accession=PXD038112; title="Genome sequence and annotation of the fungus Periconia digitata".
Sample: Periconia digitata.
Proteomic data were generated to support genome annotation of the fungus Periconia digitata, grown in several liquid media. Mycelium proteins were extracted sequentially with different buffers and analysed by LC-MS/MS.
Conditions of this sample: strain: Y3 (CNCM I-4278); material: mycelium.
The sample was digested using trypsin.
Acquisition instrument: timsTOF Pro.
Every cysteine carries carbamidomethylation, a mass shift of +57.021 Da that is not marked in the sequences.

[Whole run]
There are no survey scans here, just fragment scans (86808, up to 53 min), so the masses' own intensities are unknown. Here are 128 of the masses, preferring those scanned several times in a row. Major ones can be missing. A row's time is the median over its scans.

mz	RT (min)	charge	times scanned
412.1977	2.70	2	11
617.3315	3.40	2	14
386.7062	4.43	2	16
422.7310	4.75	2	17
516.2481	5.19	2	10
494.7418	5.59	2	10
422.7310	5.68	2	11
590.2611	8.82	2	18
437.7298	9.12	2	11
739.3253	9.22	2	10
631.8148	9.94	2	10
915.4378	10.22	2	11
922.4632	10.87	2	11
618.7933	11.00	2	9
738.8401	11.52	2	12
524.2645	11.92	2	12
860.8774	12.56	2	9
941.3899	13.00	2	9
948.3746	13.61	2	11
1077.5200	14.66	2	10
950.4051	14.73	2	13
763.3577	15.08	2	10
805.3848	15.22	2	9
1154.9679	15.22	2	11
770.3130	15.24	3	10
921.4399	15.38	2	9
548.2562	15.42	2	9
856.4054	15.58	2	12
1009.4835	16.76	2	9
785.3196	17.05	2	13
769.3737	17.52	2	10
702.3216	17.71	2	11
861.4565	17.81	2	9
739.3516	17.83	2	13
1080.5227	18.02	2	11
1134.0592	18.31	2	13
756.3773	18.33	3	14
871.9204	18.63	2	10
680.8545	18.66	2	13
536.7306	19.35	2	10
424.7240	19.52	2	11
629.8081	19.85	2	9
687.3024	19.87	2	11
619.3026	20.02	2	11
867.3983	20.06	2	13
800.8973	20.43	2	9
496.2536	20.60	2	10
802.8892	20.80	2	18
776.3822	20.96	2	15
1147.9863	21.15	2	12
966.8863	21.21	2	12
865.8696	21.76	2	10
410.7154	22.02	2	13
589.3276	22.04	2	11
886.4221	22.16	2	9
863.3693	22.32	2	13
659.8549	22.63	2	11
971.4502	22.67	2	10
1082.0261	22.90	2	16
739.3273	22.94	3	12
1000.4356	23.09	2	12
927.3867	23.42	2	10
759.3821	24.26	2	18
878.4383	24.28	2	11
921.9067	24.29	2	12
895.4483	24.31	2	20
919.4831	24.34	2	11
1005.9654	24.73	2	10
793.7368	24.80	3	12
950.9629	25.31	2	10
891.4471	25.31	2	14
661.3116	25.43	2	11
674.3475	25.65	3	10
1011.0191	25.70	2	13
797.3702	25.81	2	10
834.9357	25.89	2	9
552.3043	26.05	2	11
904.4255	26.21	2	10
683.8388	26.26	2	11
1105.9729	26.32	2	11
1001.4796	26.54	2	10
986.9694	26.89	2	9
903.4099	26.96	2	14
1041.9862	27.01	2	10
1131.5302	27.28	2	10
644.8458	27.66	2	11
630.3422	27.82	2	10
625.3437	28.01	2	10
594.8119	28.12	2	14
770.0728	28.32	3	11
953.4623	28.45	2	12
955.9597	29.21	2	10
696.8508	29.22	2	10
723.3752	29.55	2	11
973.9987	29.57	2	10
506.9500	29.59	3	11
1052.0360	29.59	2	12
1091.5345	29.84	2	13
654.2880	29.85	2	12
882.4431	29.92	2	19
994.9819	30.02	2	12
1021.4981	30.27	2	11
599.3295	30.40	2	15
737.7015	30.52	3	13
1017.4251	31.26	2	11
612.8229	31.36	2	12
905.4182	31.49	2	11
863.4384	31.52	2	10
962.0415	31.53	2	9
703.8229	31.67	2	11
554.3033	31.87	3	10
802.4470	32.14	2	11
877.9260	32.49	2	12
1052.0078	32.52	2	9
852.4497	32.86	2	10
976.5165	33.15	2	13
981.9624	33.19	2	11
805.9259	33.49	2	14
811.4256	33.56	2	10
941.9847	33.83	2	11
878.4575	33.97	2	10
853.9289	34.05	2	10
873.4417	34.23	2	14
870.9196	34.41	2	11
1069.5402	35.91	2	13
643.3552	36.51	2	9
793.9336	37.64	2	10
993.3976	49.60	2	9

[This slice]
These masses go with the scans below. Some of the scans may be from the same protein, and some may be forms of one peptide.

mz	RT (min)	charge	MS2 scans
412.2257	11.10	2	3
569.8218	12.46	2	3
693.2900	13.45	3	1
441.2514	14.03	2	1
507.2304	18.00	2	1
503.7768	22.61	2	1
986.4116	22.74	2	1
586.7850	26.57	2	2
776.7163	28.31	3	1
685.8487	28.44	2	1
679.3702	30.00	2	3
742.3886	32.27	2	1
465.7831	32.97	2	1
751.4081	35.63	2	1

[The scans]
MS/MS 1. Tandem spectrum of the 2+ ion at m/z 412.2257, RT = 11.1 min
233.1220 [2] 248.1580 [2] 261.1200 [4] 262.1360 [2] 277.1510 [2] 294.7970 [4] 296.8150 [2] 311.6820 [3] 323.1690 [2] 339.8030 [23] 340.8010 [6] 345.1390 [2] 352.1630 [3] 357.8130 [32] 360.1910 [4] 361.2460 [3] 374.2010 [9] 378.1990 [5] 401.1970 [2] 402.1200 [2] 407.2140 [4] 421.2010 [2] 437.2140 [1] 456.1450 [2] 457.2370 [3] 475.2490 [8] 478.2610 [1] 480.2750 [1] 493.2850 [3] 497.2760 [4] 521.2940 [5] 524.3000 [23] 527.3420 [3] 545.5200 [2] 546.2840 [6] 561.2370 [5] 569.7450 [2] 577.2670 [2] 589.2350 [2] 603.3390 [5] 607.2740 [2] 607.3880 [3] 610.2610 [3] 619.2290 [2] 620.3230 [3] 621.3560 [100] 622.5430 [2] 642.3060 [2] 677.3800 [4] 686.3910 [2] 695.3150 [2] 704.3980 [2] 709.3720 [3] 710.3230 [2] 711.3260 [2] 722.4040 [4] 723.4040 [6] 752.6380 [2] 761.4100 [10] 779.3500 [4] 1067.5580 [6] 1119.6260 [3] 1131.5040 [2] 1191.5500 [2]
Suggested sequence: TTPYLTK (prob. 98%)
Protein: Uncharacterized protein (PDIGIT_LOCUS8976, A0A9W4UG70)
Explained peaks:
y2: 248.1580
y3: 361.2460
y4: 524.3000
y5: 621.3560
y6: 722.4040
y5-18: 603.3390
y6-18: 704.3980
internal YLT-18: 360.1910
internal YLT: 378.1990
internal TPYL: 475.2490

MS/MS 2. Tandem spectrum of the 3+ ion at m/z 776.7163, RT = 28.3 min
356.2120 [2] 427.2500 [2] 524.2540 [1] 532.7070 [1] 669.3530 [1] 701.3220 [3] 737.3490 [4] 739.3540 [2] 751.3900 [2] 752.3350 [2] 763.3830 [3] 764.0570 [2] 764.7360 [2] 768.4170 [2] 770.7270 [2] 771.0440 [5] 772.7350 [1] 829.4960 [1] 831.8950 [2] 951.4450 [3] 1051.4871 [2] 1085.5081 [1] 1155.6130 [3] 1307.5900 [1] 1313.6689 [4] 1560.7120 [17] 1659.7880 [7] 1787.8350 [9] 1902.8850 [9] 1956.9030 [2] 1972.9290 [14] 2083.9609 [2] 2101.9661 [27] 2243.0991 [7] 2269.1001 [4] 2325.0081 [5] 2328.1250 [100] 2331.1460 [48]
Suggested sequence: LLEANQVSCGVMHSQVEALSR (prob. 90%)
Protein: Azaphilone pigments biosynthesis cluster protein L N-terminal domain-containing protein (PDIGIT_LOCUS7771, A0A9W4UEW0)
Explained peaks:
y12: 1313.6689
y13^2+: 737.3490
y14: 1560.7120
y15: 1659.7880
y16: 1787.8350
y17^2+: 951.4450
y18: 1972.9290
y19: 2101.9661
y19^2+: 1051.4871
y19^3+: 701.3220
b3: 356.2120
b4: 427.2500
b6: 669.3530
b7: 768.4170
y19-18: 2083.9609
b7-17: 751.3900
precursor-18^3+: 770.7270
precursor-17^3+: 771.0440
precursor: 2328.1250

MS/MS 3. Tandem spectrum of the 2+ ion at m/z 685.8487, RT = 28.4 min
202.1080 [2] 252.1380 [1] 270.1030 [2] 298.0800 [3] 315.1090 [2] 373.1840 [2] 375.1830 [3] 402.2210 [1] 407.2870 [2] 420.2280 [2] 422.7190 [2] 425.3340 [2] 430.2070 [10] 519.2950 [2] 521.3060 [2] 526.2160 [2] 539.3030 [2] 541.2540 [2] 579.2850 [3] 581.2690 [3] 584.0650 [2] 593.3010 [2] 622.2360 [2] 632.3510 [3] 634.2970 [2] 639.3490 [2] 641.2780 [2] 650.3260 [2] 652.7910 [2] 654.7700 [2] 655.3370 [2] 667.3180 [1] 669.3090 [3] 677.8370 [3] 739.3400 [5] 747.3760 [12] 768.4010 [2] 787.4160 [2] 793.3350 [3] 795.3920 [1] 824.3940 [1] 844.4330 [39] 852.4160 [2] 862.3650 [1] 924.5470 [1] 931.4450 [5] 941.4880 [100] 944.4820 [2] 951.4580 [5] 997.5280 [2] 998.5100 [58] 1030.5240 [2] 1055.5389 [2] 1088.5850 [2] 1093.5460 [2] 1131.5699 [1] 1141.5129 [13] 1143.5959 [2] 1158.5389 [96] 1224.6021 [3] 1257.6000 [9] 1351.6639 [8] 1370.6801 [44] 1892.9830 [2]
Suggested sequence: LVCGPPPMVAAMK (prob. 99%)
Protein: NADH-cytochrome b5 reductase (PDIGIT_LOCUS14039, A0A9W4US58)
Explained peaks:
y4: 420.2280
y5: 519.2950
y6: 650.3260
y7: 747.3760
y8: 844.4330
y8^2+: 422.7190
y9: 941.4880
y10: 998.5100
y11: 1158.5389
y12: 1257.6000
b3: 373.1840
b4: 430.2070
b8: 852.4160
b9: 951.4580
b11: 1093.5460
b12: 1224.6021
y11-17: 1141.5129
internal CGP: 315.1090

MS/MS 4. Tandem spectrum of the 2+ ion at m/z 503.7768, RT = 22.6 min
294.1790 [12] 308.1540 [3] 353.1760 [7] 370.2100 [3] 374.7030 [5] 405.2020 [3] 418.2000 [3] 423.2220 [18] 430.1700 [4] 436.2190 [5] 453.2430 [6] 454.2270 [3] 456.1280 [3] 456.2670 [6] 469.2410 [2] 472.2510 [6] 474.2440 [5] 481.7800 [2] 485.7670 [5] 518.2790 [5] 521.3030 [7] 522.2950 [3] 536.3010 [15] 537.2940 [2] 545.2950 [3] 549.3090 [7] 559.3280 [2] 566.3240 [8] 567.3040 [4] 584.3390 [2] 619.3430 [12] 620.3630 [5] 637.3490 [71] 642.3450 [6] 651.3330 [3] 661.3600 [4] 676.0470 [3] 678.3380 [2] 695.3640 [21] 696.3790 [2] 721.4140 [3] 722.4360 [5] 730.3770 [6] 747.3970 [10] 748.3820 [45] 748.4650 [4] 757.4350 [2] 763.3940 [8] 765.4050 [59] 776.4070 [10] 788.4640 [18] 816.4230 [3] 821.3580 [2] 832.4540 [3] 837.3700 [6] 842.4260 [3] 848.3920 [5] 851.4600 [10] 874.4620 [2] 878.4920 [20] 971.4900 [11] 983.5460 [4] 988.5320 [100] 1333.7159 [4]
Suggested sequence: QLQTLEFK (prob. 99%)
Protein: Azaphilone pigments biosynthesis cluster protein L N-terminal domain-containing protein (PDIGIT_LOCUS7771, A0A9W4UEW0)
Explained peaks:
y2: 294.1790
y3: 423.2220
y4: 536.3010
y5: 637.3490
y6: 765.4050
y7: 878.4920
b3: 370.2100
b5: 584.3390
y5-18: 619.3430
y6-18: 747.3970
y6-17: 748.3820
y6-17^2+: 374.7030
b3-17: 353.1760
b4-18: 453.2430
b4-17: 454.2270
b5-18: 566.3240
b5-17: 567.3040
b6-18: 695.3640
b7-18: 842.4260

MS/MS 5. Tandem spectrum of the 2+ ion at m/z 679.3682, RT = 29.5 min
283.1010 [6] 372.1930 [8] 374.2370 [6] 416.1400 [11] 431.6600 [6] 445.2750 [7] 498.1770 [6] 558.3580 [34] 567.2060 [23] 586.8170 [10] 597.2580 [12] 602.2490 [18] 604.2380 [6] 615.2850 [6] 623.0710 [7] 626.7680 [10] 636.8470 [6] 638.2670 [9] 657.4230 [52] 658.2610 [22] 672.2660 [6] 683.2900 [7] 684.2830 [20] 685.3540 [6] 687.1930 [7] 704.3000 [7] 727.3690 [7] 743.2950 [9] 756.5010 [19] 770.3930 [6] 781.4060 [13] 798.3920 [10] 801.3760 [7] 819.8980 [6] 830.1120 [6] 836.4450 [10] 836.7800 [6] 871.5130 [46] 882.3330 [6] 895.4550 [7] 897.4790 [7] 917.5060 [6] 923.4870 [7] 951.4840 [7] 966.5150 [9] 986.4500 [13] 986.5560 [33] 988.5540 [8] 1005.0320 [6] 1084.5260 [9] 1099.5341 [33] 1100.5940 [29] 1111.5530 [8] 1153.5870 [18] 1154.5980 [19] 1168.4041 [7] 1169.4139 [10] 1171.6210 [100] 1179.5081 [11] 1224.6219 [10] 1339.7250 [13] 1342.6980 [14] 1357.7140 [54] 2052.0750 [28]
Suggested sequence: SVANDDVVLAGLGK (prob. 99%)
Protein: Amino acid transporter (PDIGIT_LOCUS5644, A0A9W4XTU4)
Explained peaks:
y4: 374.2370
y5: 445.2750
y6: 558.3580
y7: 657.4230
y8: 756.5010
y9: 871.5130
y10: 986.5560
y11: 1100.5940
y12: 1171.6210
b4: 372.1930
b6: 602.2490
b12: 1154.5980
b7-18: 683.2900
b7-17: 684.2830
b9-18: 895.4550
internal ANDD: 416.1400

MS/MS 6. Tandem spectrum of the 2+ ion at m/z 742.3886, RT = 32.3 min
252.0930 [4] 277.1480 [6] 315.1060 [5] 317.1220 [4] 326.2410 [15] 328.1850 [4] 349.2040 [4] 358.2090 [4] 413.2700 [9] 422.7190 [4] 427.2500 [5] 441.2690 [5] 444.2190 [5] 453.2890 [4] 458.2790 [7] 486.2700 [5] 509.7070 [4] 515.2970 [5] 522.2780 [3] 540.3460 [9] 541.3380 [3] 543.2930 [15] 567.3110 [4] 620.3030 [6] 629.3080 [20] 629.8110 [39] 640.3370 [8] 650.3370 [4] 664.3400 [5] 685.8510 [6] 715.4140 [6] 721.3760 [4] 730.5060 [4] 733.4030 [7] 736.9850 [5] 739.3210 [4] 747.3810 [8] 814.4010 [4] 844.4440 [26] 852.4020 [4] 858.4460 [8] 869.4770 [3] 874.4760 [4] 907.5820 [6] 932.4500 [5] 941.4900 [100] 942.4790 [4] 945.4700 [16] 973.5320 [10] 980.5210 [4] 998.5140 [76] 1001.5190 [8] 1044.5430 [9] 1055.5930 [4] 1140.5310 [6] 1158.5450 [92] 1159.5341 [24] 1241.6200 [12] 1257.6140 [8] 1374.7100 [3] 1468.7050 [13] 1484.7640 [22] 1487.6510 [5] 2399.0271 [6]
Against scan 3, the neutral mass is about 113.08 Da heavier. The peaks in common include scan 3's y6, y7, y8, y8^2+, y9, y10, y11 and y12. Moved by the same mass: that scan's b3 to 486.2700 (b4 here), b4 to 543.2930 (b5 here).
Suggested sequence: ILVCGPPPMVAAMK (prob. 99%)
Protein: NADH-cytochrome b5 reductase (PDIGIT_LOCUS14039, A0A9W4US58)
Explained peaks:
y6: 650.3370
y7: 747.3810
y8: 844.4440
y8^2+: 422.7190
y9: 941.4900
y10: 998.5140
y11: 1158.5450
y12: 1257.6140
y12^2+: 629.3080
y13^2+: 685.8510
b3: 326.2410
b4: 486.2700
b5: 543.2930
b6: 640.3370
a4: 458.2790
a5: 515.2970
precursor-18^2+: 733.4030

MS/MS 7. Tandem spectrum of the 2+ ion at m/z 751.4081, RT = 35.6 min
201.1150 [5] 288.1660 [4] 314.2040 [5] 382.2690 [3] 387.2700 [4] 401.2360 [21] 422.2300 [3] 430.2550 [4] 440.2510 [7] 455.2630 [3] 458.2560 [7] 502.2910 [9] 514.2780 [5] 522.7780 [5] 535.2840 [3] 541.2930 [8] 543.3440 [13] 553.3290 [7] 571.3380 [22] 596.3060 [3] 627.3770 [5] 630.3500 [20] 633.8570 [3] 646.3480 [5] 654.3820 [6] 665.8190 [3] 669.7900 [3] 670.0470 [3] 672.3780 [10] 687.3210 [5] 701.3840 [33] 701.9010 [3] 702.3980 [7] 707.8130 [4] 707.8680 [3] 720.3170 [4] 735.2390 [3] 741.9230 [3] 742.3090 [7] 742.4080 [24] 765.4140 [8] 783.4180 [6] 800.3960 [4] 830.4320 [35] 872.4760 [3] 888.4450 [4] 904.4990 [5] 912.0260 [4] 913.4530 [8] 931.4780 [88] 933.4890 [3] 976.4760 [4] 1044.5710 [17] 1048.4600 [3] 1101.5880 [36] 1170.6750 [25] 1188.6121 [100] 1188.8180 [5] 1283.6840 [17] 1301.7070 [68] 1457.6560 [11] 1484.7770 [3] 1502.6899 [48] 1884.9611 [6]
Suggested sequence: SLISGLTEAQDVLR (prob. 99%)
Protein: Azaphilone pigments biosynthesis cluster protein L N-terminal domain-containing protein (PDIGIT_LOCUS7771, A0A9W4UEW0)
Explained peaks:
y3: 387.2700
y4: 502.2910
y5: 630.3500
y6: 701.3840
y7: 830.4320
y8: 931.4780
y9: 1044.5710
y9^2+: 522.7780
y10: 1101.5880
y11: 1188.6121
y12: 1301.7070
b3: 314.2040
b4: 401.2360
b5: 458.2560
b6: 571.3380
b7: 672.3780
b9: 872.4760
y8-18: 913.4530
y9-17^2+: 514.2780
y12-18: 1283.6840
b5-18: 440.2510
b6-18: 553.3290
b7-18: 654.3820
b8-18: 783.4180
a6: 543.3440
precursor-18^2+: 742.4080

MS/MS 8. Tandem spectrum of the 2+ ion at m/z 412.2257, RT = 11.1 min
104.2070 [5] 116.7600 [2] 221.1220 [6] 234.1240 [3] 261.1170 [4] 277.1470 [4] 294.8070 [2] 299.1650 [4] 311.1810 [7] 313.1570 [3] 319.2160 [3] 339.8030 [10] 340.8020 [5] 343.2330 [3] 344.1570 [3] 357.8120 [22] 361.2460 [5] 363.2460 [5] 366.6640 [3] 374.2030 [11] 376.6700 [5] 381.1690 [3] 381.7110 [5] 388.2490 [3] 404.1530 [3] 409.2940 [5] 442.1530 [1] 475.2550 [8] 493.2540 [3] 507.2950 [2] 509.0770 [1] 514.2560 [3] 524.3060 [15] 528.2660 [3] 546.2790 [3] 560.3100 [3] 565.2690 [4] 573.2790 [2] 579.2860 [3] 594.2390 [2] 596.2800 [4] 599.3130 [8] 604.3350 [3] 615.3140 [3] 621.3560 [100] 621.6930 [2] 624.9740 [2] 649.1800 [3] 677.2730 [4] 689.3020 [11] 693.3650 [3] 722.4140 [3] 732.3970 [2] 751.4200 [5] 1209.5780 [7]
Same precursor as scan 1 and at about the same time. Shared peaks include that scan's y3, y4, y5 and y6.
Suggested sequence: TTPYLTK (prob. 95%)
Protein: Uncharacterized protein (PDIGIT_LOCUS8976, A0A9W4UG70)
Explained peaks:
y3: 361.2460
y4: 524.3060
y5: 621.3560
y5^2+: 311.1810
y6: 722.4140
y3-18: 343.2330
y5-17: 604.3350
internal PYL: 374.2030
internal TPYL: 475.2550

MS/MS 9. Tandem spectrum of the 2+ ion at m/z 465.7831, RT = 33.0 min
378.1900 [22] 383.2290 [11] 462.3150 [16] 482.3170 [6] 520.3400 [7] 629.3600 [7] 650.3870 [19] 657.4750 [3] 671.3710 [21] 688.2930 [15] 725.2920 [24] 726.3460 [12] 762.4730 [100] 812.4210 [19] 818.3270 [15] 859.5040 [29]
Suggested sequence: APLEFILK (prob. 50%); else something else (prob. 50%)
Protein: Pescadillo homolog (NOP7, A0A9W4UGZ5), if the peptide is right
Explained peaks:
y4: 520.3400
y6: 762.4730
b6: 671.3710

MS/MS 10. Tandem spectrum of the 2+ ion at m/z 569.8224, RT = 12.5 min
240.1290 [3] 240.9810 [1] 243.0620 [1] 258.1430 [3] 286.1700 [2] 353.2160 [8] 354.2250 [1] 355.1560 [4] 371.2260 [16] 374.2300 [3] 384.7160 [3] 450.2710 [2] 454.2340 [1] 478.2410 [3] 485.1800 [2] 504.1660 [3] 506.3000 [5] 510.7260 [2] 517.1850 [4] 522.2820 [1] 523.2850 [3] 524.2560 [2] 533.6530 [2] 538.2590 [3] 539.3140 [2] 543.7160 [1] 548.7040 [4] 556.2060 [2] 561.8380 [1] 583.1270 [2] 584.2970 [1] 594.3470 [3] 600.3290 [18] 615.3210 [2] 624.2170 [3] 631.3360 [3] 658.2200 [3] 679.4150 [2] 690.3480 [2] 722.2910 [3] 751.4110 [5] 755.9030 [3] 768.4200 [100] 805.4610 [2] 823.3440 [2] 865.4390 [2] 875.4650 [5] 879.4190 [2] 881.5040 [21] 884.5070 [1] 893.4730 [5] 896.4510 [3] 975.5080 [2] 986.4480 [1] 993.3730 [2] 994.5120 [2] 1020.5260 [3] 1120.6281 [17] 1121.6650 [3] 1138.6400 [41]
Suggested sequence: EKLPAPAADVK (prob. 90%)
Protein: NADH-cytochrome b5 reductase (PDIGIT_LOCUS14039, A0A9W4US58)
Explained peaks:
y6: 600.3290
y8: 768.4200
y8^2+: 384.7160
y9: 881.5040
b2: 258.1430
b3: 371.2260
b5: 539.3140
b9: 893.4730
b2-18: 240.1290
b3-18: 353.2160
b4-18: 450.2710
b9-18: 875.4650
b10-17: 975.5080
precursor: 1138.6400
internal PAAD: 355.1560

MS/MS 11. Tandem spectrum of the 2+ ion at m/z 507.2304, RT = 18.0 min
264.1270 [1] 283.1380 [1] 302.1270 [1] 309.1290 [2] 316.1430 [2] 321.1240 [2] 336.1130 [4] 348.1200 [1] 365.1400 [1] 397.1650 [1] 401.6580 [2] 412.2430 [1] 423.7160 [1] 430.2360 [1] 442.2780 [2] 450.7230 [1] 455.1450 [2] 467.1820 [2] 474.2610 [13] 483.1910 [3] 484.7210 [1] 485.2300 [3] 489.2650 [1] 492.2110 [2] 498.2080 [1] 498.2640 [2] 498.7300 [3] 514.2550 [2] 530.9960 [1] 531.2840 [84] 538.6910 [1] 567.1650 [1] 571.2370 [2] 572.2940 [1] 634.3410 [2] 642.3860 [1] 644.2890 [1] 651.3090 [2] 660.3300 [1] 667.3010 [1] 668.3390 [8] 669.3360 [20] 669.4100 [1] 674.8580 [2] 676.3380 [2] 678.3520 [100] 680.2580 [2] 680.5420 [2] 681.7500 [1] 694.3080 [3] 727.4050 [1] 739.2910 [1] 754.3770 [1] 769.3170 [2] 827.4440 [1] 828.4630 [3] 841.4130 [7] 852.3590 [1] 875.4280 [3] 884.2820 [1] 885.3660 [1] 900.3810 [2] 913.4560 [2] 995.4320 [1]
Suggested sequence: DGYFGPTTR (prob. 99%)
Protein: Phosphatidate cytidylyltransferase (PDIGIT_LOCUS3350, A0A9W4U8H4)
Explained peaks:
y4: 474.2610
y5: 531.2840
y6: 678.3520
y7: 841.4130
b3: 336.1130
b4: 483.1910
y5-17: 514.2550
y6-18: 660.3300
precursor-17^2+: 498.7300

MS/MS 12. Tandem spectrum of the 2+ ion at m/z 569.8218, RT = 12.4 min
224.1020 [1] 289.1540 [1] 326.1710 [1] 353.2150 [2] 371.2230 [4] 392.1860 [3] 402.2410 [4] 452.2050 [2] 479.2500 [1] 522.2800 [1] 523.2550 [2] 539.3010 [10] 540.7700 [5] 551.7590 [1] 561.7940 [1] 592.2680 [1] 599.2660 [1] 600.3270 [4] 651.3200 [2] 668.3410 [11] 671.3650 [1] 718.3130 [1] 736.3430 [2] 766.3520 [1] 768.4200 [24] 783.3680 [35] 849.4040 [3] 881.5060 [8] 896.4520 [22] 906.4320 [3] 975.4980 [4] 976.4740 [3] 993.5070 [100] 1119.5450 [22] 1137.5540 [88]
Same precursor as scan 10 and at about the same time. Recurring here: scan 10's b3, y6, y8 and y9.
Suggested sequence: EKLPAPAADVK (prob. 90%)
Protein: NADH-cytochrome b5 reductase (PDIGIT_LOCUS14039, A0A9W4US58)
Explained peaks:
y6: 600.3270
y7: 671.3650
y8: 768.4200
y9: 881.5060
b3: 371.2230
b3-18: 353.2150
b5-17: 522.2800
b10-17: 975.4980

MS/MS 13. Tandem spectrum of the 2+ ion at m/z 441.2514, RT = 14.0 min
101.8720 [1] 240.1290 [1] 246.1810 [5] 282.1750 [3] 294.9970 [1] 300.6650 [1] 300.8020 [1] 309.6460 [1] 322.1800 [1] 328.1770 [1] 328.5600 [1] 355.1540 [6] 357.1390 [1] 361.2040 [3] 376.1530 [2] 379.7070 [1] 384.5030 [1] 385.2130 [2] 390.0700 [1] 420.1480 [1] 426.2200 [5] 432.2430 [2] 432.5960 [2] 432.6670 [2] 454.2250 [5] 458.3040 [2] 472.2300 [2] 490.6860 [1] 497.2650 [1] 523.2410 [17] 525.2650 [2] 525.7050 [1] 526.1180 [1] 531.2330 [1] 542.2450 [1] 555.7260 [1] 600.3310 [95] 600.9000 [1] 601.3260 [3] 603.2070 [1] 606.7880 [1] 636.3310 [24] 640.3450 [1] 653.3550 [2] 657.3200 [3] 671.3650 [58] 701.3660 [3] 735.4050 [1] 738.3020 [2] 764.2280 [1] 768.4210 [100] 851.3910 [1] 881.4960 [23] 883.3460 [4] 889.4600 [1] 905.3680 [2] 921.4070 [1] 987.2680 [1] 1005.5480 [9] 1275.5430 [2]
Compared with scan 12, this peptide measures about 257.14 Da lighter. The peaks in common include that scan's y6, y7 and y8.
Suggested sequence: LPAPAADVK (prob. 99%)
Protein: NADH-cytochrome b5 reductase (PDIGIT_LOCUS14039, A0A9W4US58)
Explained peaks:
y2: 246.1810
y3: 361.2040
y4: 432.2430
y6: 600.3310
y6^2+: 300.6650
y7: 671.3650
y8: 768.4210
b3: 282.1750
b7: 636.3310
b8: 735.4050
y7-18: 653.3550
internal PAADV: 454.2250

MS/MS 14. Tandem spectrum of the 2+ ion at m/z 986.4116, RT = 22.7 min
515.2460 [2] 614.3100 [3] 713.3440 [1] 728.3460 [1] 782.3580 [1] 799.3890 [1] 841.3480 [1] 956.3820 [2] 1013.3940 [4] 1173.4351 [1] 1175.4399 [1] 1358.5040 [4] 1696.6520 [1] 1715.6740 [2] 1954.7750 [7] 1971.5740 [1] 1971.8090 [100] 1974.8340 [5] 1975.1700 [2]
Suggested sequence: TGVADAVNACGDACSDFNK (prob. 90%)
Protein: Azaphilone pigments biosynthesis cluster protein L N-terminal domain-containing protein (PDIGIT_LOCUS7771, A0A9W4UEW0)
Explained peaks:
y7: 841.3480
y8: 956.3820
y9: 1013.3940
y10: 1173.4351
y12: 1358.5040
b6: 515.2460
b7: 614.3100
b8: 728.3460
b9: 799.3890
y16-18: 1696.6520
b9-17: 782.3580
precursor: 1971.8090

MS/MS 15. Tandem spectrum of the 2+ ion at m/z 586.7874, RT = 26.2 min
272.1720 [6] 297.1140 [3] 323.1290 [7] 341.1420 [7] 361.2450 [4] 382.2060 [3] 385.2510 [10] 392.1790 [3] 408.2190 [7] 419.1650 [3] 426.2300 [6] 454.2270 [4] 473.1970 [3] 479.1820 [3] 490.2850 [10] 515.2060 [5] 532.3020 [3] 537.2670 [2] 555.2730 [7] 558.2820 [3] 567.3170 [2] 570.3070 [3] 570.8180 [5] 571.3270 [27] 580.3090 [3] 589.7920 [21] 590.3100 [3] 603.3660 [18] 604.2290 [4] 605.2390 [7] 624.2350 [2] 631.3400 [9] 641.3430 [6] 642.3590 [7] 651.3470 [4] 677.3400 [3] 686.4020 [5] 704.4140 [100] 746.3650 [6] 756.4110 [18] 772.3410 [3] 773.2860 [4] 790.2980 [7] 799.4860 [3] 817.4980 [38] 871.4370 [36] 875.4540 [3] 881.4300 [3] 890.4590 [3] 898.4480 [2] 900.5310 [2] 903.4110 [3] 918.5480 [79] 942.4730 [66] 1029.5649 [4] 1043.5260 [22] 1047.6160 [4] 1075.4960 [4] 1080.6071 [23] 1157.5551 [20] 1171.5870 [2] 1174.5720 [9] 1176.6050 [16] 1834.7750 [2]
Suggested sequence: not identified

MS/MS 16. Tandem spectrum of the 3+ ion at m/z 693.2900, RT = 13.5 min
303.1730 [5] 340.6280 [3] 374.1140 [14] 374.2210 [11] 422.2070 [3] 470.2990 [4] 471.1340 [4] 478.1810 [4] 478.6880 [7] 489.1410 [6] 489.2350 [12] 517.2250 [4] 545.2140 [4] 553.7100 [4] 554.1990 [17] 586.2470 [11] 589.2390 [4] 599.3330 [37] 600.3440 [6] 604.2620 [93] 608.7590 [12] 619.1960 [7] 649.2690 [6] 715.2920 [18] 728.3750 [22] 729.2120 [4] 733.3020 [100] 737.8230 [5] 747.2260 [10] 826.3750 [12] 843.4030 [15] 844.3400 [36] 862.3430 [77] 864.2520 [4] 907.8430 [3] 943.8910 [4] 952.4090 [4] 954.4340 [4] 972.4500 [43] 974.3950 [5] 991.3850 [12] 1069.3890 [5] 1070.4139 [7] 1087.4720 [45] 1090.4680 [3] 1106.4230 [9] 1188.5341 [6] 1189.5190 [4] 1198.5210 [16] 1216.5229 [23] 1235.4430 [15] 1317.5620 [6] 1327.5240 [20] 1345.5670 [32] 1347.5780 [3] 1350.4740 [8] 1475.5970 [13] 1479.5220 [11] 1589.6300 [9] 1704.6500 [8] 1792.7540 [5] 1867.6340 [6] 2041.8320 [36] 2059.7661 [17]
Suggested sequence: KVELEEDEDEEEDDAQR (prob. 99%)
Protein: Azaphilone pigments biosynthesis cluster protein L N-terminal domain-containing protein (PDIGIT_LOCUS7771, A0A9W4UEW0)
Explained peaks:
y2: 303.1730
y3: 374.2210
y4: 489.2350
y5: 604.2620
y6: 733.3020
y7: 862.3430
y8: 991.3850
y9: 1106.4230
y9^2+: 553.7100
y10: 1235.4430
y11: 1350.4740
y12: 1479.5220
b4: 470.2990
b5: 599.3330
b6: 728.3750
b7: 843.4030
b7^2+: 422.2070
b8: 972.4500
b9: 1087.4720
b10: 1216.5229
b10^2+: 608.7590
b11: 1345.5670
b13: 1589.6300
b14: 1704.6500
y5-18: 586.2470
y6-18: 715.2920
y7-18: 844.3400
b7-17: 826.3750
b8-18: 954.4340
b10-18: 1198.5210
b11-18: 1327.5240
a11: 1317.5620
internal EED: 374.1140
internal EDED: 489.1410

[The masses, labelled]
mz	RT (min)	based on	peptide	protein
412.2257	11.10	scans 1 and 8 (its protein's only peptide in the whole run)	TTPYLTK	Uncharacterized protein (A0A9W4UG70) (rests on one peptide)
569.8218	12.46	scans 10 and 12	EKLPAPAADVK	NADH-cytochrome b5 reductase (A0A9W4US58)
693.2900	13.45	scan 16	KVELEEDEDEEEDDAQR	Azaphilone pigments biosynthesis cluster protein L N-terminal domain-containing protein (A0A9W4UEW0)
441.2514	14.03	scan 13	LPAPAADVK	NADH-cytochrome b5 reductase (A0A9W4US58)
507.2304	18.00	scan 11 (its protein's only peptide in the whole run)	DGYFGPTTR	Phosphatidate cytidylyltransferase (A0A9W4U8H4) (rests on one peptide)
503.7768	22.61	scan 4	QLQTLEFK	Azaphilone pigments biosynthesis cluster protein L N-terminal domain-containing protein (A0A9W4UEW0)
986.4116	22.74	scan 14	TGVADAVNACGDACSDFNK	Azaphilone pigments biosynthesis cluster protein L N-terminal domain-containing protein (A0A9W4UEW0)
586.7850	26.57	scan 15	no label	-
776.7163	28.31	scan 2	LLEANQVSCGVMHSQVEALSR	Azaphilone pigments biosynthesis cluster protein L N-terminal domain-containing protein (A0A9W4UEW0)
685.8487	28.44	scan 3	LVCGPPPMVAAMK	NADH-cytochrome b5 reductase (A0A9W4US58)
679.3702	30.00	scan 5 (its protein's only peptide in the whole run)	SVANDDVVLAGLGK	Amino acid transporter (A0A9W4XTU4) (rests on one peptide)
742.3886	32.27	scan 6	ILVCGPPPMVAAMK	NADH-cytochrome b5 reductase (A0A9W4US58)
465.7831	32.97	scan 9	APLEFILK (uncertain)	NOP7, if the peptide is right
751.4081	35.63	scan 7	SLISGLTEAQDVLR	Azaphilone pigments biosynthesis cluster protein L N-terminal domain-containing protein (A0A9W4UEW0)

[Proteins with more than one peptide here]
- Scans 2, 4, 7, 14 and 16: 5 peptides of Azaphilone pigments biosynthesis cluster protein L N-terminal domain-containing protein (PDIGIT_LOCUS7771, A0A9W4UEW0). These scans cover residues 26-39, 75-93, 166-173, 192-208 and 221-241 of its 296 residues.
- Scans 3, 6, 10, 12 and 13: 4 peptides of NADH-cytochrome b5 reductase (PDIGIT_LOCUS14039, A0A9W4US58). These scans cover residues 257-281 of its 305 residues.